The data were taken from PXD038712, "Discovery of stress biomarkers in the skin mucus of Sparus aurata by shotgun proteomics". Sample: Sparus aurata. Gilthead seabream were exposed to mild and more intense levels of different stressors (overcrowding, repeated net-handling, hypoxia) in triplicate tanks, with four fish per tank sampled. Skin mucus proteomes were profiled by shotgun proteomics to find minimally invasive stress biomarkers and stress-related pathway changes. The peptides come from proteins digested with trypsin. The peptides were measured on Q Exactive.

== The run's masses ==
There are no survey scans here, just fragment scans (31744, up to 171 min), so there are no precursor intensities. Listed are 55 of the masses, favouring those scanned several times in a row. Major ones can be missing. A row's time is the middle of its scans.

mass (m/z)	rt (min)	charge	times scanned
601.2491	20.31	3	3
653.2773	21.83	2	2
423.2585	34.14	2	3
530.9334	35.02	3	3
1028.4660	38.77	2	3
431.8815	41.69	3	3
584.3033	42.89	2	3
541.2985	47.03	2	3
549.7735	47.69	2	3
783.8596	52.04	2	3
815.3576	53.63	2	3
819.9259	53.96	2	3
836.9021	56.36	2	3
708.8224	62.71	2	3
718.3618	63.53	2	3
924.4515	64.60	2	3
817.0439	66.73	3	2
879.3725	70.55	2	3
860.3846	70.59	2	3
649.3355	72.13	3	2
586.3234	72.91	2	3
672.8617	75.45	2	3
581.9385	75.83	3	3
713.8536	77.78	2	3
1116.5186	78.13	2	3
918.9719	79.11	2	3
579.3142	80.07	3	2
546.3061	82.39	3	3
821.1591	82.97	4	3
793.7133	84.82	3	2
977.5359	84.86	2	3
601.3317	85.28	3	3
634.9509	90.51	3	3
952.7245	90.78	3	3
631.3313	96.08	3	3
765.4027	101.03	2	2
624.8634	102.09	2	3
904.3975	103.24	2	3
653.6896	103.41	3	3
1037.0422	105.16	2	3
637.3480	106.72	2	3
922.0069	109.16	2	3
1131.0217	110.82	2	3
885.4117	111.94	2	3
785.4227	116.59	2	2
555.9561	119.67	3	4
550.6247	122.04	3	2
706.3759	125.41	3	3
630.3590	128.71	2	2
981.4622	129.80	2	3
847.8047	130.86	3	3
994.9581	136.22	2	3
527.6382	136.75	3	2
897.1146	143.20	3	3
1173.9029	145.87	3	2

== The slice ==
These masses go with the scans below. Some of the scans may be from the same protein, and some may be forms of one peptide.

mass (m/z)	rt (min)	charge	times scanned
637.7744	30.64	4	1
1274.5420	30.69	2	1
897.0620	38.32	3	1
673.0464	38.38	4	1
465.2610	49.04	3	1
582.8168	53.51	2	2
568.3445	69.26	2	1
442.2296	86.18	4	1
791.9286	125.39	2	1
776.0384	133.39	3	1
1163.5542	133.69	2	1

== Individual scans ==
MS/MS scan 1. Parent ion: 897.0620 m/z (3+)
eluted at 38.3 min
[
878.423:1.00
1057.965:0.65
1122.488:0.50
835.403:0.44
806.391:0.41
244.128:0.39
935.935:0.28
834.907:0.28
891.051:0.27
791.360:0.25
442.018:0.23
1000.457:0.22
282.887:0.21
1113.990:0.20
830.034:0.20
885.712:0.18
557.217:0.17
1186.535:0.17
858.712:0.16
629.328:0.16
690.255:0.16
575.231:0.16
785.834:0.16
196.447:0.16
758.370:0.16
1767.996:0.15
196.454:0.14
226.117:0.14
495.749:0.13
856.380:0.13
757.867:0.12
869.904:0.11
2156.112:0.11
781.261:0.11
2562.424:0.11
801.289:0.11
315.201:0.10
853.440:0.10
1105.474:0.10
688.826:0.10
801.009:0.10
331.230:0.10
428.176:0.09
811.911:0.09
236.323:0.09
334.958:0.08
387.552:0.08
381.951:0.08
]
Peak annotations: y8 2+ (495.749), y11 2+ (629.328), y13 2+ (757.867), y14 2+ (806.391), y15 2+ (834.907), y16 2+ (878.423), y17 2+ (935.935), y18 2+ (1000.457), y19 2+ (1057.965), y20 2+ (1122.488), y21 2+ (1186.535), y21 3+ (791.360), y23 3+ (858.712), b5 (575.231), b6 (690.255), y16-NH3 2+ (869.904), b4-H2O (428.176), b5-H2O (557.217), b7-H2O (801.289), p-H2O 3+ (891.051), int(DK) (244.128), y13 2+ isotope (758.370), y15 2+ isotope (835.403)
Interpretation: DSDKEDEDSGPPC(cam)GPISTNERVER, 0.90

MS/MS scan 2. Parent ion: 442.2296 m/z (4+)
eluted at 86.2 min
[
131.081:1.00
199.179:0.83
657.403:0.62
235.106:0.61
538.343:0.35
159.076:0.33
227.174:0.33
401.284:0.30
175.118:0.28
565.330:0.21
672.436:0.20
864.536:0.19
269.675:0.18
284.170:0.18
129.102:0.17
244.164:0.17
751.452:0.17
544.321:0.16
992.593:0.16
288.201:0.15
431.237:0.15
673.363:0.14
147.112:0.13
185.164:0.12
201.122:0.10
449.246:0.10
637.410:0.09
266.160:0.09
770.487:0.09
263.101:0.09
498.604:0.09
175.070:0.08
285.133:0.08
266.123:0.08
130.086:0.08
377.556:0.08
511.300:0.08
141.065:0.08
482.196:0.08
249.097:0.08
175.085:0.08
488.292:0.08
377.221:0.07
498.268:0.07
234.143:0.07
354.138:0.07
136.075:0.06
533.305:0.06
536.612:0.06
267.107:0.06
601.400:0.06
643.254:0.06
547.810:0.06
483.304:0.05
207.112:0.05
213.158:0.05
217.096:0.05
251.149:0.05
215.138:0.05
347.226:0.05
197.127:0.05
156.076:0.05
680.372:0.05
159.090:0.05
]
Peak annotations: y1 (175.118), y2 (288.201), y3 (401.284), y4 (538.343), y4 2+ (269.675), y5 (637.410), y6 (751.452), y7 (864.536), y8 (992.593), y9 2+ (565.330), y9 3+ (377.221), y11 2+ (673.363), y11 3+ (449.246), y12 3+ (498.268), y13 3+ (536.612), b2 (159.076), y8-NH3 2+ (488.292), b2-H2O (141.065), a2 (131.081), int(LL-CO) (199.179), int(FS-CO) (207.112), int(FS-H2O) (217.096), int(LL) (227.174), int(FS) (235.106), int(EH-H2O) (249.097), int(HL) (251.149), int(DF) (263.101), int(HQ) (266.123), int(EH) (267.107), int(SEH) (354.138), int(SEHQ) (482.196), y9 3+ isotope (377.556), y12 3+ isotope (498.604)
Interpretation: SADFSEHQLNVHLLR, 0.99

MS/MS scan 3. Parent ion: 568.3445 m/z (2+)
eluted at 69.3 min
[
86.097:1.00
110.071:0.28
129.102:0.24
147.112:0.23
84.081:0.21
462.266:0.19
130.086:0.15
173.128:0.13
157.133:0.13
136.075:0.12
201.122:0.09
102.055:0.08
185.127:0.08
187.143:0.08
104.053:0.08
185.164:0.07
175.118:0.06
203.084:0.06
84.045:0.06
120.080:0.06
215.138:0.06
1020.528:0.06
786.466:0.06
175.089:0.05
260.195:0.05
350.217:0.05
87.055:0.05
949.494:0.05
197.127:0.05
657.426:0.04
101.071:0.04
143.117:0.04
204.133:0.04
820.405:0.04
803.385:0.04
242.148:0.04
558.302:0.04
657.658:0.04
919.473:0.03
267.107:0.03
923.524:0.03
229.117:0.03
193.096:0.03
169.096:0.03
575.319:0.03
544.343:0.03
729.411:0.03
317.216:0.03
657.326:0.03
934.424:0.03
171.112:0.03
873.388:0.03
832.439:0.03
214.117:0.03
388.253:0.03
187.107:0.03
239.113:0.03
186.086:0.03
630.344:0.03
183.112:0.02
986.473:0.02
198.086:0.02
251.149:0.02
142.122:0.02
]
Peak annotations: y1 (147.112), y2 (260.195), y5 (544.343), y6 (657.426), y7 (786.466), y8 (923.524), y8 2+ (462.266), b3 (350.217), y1-H2O (129.102), y1-NH3 (130.086), a2 (185.164), int(LG-CO) (143.117), int(LG) (171.112), int(HE-CO) (239.113), int(HE) (267.107), imm(E-H2O) (84.045), imm(K-NH3) (84.081), imm(L/I) (86.097), imm(N) (87.055), imm(E) (102.055), imm(H) (110.071)
Interpretation: LVHELGLNLK, 0.99

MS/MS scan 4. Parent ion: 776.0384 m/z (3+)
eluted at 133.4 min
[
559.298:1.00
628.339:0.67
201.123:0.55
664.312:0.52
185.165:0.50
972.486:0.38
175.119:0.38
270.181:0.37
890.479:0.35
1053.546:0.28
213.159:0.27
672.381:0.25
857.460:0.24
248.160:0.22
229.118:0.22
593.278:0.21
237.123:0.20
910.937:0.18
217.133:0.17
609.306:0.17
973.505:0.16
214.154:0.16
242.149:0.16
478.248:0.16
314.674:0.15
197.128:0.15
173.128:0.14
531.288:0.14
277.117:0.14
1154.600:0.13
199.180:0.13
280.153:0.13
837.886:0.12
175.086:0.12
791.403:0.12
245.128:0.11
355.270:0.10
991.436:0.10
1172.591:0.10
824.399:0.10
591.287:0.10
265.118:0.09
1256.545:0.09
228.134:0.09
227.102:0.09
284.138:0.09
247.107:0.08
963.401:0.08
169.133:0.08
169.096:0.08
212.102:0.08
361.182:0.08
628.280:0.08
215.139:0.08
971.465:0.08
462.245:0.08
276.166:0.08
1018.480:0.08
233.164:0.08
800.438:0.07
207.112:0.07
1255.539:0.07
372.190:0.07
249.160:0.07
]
Peak annotations: y2 (248.160), y4 (478.248), y5 (593.278), y6 (664.312), y8 (890.479), y9 (1053.546), y10 (1154.600), b2 (242.149), b3-NH3 (372.190), b9-H2O (991.436), b11-H2O (1255.539), a2 (214.154), b11-H2O isotope (1256.545)
Interpretation: QLFESESSTYTYLLADTETK, 0.90

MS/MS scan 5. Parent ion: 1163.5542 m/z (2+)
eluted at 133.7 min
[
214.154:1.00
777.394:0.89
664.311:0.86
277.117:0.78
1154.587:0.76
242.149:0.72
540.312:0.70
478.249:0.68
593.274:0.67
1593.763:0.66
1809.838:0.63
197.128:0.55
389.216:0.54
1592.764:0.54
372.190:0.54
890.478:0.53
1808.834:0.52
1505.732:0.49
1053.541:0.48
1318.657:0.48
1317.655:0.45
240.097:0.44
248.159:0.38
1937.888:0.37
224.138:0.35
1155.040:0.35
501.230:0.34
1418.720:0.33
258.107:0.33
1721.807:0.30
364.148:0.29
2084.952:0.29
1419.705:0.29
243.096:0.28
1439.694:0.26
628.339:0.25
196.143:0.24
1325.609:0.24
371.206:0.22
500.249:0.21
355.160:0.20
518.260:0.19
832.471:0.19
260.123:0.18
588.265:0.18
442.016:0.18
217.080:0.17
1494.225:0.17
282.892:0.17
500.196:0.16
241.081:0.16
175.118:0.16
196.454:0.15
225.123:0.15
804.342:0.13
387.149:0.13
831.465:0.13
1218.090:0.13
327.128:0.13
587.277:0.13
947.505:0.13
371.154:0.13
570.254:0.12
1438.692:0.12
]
The same neutral mass as scan 4, in a different charge state and at about the same time. The peaks in common include scan 4's b2, y2, y4, y5, y6, y8, y9 and y10.
Peak annotations: y2 (248.159), y4 (478.249), y5 (593.274), y6 (664.311), y7 (777.394), y8 (890.478), y9 (1053.541), y10 (1154.587), y11 (1317.655), y13 (1505.732), y14 (1592.764), y15 (1721.807), y16 (1808.834), y17 (1937.888), y18 (2084.952), b2 (242.149), b3 (389.216), b4 (518.260), b2-H2O (224.138), b2-NH3 (225.123), b3-H2O (371.206), b3-NH3 (372.190), b4-H2O (500.249), b4-NH3 (501.230), b5-H2O (587.277), b5-NH3 (588.265), b7-NH3 (804.342), a2 (214.154), p-NH3 2+ (1155.040), int(ES) (217.080), int(FE) (277.117), int(FES) (364.148), y11 isotope (1318.657), y14 isotope (1593.763), y16 isotope (1809.838)
Interpretation: QLFESESSTYTYLLADTETK, 0.99

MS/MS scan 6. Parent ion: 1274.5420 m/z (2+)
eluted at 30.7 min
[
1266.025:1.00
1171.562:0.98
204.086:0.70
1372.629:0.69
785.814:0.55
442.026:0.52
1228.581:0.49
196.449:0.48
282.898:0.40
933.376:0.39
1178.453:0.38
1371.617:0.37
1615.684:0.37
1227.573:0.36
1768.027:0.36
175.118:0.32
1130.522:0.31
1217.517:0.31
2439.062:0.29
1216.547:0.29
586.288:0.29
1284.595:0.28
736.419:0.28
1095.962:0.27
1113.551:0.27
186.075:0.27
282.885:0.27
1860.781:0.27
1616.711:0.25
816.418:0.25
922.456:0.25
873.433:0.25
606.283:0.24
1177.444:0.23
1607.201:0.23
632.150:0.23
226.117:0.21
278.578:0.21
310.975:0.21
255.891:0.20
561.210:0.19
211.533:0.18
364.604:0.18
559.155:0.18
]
Peak annotations: y1 (175.118), y5 (606.283), y7 (816.418), y8 (873.433), y10 (1130.522), y11 (1227.573), y12 (1284.595), y13 (1371.617), y15 (1615.684), b5 (561.210), b8 (933.376), b10 (1177.444), b2-H2O (226.117), p-NH3 2+ (1266.025), y11 isotope (1228.581)
Interpretation: DKDSDKEDEDSGPPC(cam)GPISTNER, 0.90

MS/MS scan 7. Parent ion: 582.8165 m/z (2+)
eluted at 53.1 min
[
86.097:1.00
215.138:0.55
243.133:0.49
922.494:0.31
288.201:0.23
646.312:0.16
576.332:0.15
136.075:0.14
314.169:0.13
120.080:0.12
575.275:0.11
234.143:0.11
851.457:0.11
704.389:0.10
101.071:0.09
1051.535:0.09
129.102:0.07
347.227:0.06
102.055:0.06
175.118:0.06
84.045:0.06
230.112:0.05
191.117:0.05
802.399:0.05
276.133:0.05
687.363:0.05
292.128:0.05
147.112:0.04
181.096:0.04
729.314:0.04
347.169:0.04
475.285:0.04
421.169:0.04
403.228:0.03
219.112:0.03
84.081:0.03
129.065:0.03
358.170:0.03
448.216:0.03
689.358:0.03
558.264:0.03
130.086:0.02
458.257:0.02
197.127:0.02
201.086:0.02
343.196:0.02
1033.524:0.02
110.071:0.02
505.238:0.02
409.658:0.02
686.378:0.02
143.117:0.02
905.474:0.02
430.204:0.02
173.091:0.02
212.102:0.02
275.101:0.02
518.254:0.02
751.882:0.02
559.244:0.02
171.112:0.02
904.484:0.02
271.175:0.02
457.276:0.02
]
Peak annotations: y1 (147.112), y2 (234.143), y3 (347.227), y4 (475.285), y5 (576.332), y6 (704.389), y7 (851.457), y8 (922.494), y9 (1051.535), b2 (243.133), b3 (314.169), y1-H2O (129.102), y1-NH3 (130.086), y4-H2O (457.276), y4-NH3 (458.257), y6-H2O (686.378), y6-NH3 (687.363), y8-H2O (904.484), y8-NH3 (905.474), y9-H2O (1033.524), a2 (215.138), int(EA-CO) (173.091), int(AF-CO) (191.117), int(EA) (201.086), int(QT-H2O) (212.102), int(AF) (219.112), int(QT) (230.112), int(FQ) (276.133), int(TQI) (343.196), int(AFQ) (347.169), int(QTQ) (358.170), int(AFQT) (448.216), int(FQTQ) (505.238), imm(E-H2O) (84.045), imm(K-NH3) (84.081), imm(L/I) (86.097), imm(Q) (101.071), imm(E) (102.055), imm(F) (120.080)
Interpretation: IEAFQTQISK, 0.99

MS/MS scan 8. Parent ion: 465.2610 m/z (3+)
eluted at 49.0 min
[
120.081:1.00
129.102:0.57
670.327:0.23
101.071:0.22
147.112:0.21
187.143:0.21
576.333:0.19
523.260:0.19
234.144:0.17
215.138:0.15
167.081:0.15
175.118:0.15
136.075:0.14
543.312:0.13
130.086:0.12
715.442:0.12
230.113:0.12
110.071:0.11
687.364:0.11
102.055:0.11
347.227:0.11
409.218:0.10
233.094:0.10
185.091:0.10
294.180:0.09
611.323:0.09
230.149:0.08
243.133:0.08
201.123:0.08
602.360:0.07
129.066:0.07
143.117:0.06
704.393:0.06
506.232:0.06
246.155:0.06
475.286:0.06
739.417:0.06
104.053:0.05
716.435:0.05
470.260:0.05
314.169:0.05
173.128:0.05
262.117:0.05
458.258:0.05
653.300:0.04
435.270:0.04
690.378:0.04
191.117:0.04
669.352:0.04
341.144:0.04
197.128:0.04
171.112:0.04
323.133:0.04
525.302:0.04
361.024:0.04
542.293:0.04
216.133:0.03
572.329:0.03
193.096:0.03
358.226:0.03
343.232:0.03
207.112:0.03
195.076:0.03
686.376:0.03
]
Relative to scan 7, the neutral mass is about 229.14 Da heavier. Shared peaks include that scan's y1, y2, y3, y4, y5 and y6. Shifted by that mass: scan 7's b3 to 543.312 (b5 here).
Peak annotations: y1 (147.112), y2 (234.144), y3 (347.227), y4 (475.286), y5 (576.333), y6 (704.393), b2 (230.149), b3 (343.232), b5 (543.312), b6 (690.378), y1-H2O (129.102), y1-NH3 (130.086), y2-H2O (216.133), y4-NH3 (458.258), y6-H2O (686.376), y6-NH3 (687.364), b5-H2O (525.302), int(IEA) (314.169), imm(Q) (101.071), imm(E) (102.055), imm(F) (120.081)
Interpretation: TKIEAFQTQISK, 0.99

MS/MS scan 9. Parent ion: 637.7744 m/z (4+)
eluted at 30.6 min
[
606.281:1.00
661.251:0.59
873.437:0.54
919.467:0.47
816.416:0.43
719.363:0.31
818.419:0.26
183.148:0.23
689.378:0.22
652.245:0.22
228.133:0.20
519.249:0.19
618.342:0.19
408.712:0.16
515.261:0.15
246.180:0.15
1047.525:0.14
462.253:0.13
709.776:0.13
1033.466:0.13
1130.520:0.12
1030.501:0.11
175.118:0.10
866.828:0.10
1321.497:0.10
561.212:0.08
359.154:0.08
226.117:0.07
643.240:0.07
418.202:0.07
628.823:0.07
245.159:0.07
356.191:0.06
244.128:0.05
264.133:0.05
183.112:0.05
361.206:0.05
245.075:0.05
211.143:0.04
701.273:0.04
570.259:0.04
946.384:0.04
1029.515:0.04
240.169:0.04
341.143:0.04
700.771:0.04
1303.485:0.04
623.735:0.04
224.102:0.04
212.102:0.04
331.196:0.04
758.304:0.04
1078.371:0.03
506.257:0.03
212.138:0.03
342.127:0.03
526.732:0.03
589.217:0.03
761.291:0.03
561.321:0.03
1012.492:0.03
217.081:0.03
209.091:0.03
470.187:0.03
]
The same neutral mass as scan 6, at another charge and at about the same time. The peaks in common include scan 6's b5, y1, y5, y7, y8 and y10.
Peak annotations: y1 (175.118), y3 (418.202), y4 (519.249), y5 (606.281), y6 (719.363), y7 (816.416), y7 2+ (408.712), y8 (873.437), y9 (1033.466), y10 (1130.520), b2 (244.128), b3 (359.154), b5 (561.212), b12 (1321.497), b12 2+ (661.251), b13 2+ (709.776), b14 2+ (758.304), b16 2+ (866.828), b2-H2O (226.117), b3-H2O (341.143), b3-NH3 (342.127), b11-H2O 2+ (623.735), b12-H2O (1303.485), b12-H2O 2+ (652.245), b13-H2O 2+ (700.771), int(PI-CO) (183.148), int(PI) (211.143), int(ED-CO) (217.081), int(ED) (245.075), b13-H2O 2+ isotope (701.273)
Interpretation: DKDSDKEDEDSGPPC(cam)GPISTNER, 0.99
Looks chimeric with: AGVQTEAGVTDVK, 2+, precursor 637.83. Ions: b3 (228.133), y2 (246.180), b4 (356.191), y3 (361.206), y4 (462.253), y5 (561.321), y6 (618.342), y7 (689.378), y8 (818.419), y9 (919.467), y10 (1047.525)

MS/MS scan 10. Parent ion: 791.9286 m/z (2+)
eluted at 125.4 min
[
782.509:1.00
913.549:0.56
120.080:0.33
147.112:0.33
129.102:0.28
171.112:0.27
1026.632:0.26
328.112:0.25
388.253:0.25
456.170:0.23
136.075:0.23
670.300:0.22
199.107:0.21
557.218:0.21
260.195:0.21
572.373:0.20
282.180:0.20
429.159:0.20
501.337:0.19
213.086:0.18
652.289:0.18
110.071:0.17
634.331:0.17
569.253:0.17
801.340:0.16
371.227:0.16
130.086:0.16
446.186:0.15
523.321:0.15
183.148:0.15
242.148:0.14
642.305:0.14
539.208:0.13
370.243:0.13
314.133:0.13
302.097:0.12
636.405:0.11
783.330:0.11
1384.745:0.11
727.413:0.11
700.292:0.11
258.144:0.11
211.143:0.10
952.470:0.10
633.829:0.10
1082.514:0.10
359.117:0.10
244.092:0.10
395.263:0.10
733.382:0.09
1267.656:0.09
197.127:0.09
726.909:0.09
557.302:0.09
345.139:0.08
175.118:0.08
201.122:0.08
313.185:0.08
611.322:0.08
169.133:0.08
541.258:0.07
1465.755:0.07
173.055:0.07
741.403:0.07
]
Peak annotations: y1 (147.112), y2 (260.195), y3 (388.253), y4 (501.337), y5 (572.373), y7 (782.509), y8 (913.549), y9 (1026.632), y12 (1384.745), y13 2+ (741.403), b2 (199.107), b3 (314.133), b4 (429.159), b5 (557.218), b6 (670.300), b7 (801.340), b10 (1082.514), y1-H2O (129.102), y1-NH3 (130.086), y3-H2O (370.243), y3-NH3 (371.227), b5-H2O (539.208), b6-H2O (652.289), b7-H2O (783.330), a2 (171.112), a6 (642.305), int(PI-CO) (183.148), int(PI) (211.143), int(PD) (213.086), int(QL) (242.148), int(DQ) (244.092), int(PIA) (282.180), int(AIQ) (313.185), int(PDD) (328.112), int(DDQ) (359.117), int(PIAI) (395.263), int(PDDQ) (456.170), int(PIAIQ) (523.321), int(PDDQL) (569.253), int(PIAIQL) (636.405), int(PDDQLM) (700.292)
Interpretation: TPDDQLMPIAIQLK, 0.99

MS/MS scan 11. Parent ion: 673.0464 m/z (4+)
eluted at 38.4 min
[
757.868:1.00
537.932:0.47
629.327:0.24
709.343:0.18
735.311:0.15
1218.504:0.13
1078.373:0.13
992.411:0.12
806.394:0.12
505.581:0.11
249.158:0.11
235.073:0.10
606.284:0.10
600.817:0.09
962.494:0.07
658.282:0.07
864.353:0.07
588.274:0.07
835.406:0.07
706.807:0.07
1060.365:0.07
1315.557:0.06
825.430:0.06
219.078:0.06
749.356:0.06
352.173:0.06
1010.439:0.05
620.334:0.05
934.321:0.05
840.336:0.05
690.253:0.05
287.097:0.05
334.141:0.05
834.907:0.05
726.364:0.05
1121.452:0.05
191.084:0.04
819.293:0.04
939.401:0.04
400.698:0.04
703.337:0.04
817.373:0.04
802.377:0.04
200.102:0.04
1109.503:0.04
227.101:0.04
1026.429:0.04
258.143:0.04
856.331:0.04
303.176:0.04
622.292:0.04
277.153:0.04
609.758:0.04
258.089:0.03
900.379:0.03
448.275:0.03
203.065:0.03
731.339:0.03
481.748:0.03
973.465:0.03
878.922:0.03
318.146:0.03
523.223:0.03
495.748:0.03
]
The same neutral mass as scan 1, at another charge and at about the same time. Recurring here: that scan's b6, y8 2+, y11 2+, y13 2+, y14 2+ and y15 2+.
Peak annotations: y8 2+ (495.748), y10 2+ (600.817), y11 2+ (629.327), y12 2+ (709.343), y13 2+ (757.868), y13 3+ (505.581), y14 2+ (806.394), y14 3+ (537.932), y15 2+ (834.907), b2 (203.065), b6 (690.253), b7 (819.293), b8 (934.321), b10 (1078.373), y8-NH3 (973.465), y13-NH3 2+ (749.356), b10-H2O (1060.365), int(PC(cam)) (258.089), int(KE) (258.143), y15 2+ isotope (835.406)
Interpretation: DSDKEDEDSGPPC(cam)GPISTNERVER, 0.90

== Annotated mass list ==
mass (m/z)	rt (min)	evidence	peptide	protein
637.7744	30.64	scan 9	DKDSDKEDEDSGPPC(cam)GPISTNER	PSME1
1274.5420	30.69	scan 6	DKDSDKEDEDSGPPC(cam)GPISTNER	PSME1
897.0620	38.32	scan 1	DSDKEDEDSGPPC(cam)GPISTNERVER	PSME1
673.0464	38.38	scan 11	DSDKEDEDSGPPC(cam)GPISTNERVER	PSME1
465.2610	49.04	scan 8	TKIEAFQTQISK	PSME1
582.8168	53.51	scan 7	IEAFQTQISK	PSME1
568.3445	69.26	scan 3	LVHELGLNLK	ETHE1
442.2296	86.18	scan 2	SADFSEHQLNVHLLR	Arachidonate 12-lipoxygenase, 12R-type-like (A0A671WZH0)
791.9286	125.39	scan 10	TPDDQLMPIAIQLK	Arachidonate 12-lipoxygenase, 12R-type-like (A0A671WZH0)
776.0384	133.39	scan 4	QLFESESSTYTYLLADTETK	ETHE1
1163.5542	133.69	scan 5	QLFESESSTYTYLLADTETK	ETHE1

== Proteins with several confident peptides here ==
- Scans 1, 6, 7, 8, 9 and 11: 4 peptides of Proteasome activator complex subunit 1 (PSME1, A0A671VJZ2). These scans cover residues 88-113 and 166-177 of its 250 residues.
- Scans 2 and 10: 2 peptides of Arachidonate 12-lipoxygenase, 12R-type-like (LOC115592157, A0A671WZH0). These scans cover residues 315-328 and 356-370 of its 670 residues.
- Scans 3, 4 and 5: 2 peptides of Persulfide dioxygenase ETHE1, mitochondrial (ETHE1, A0A671Y3J4). These scans cover residues 70-89 and 107-116 of its 295 residues.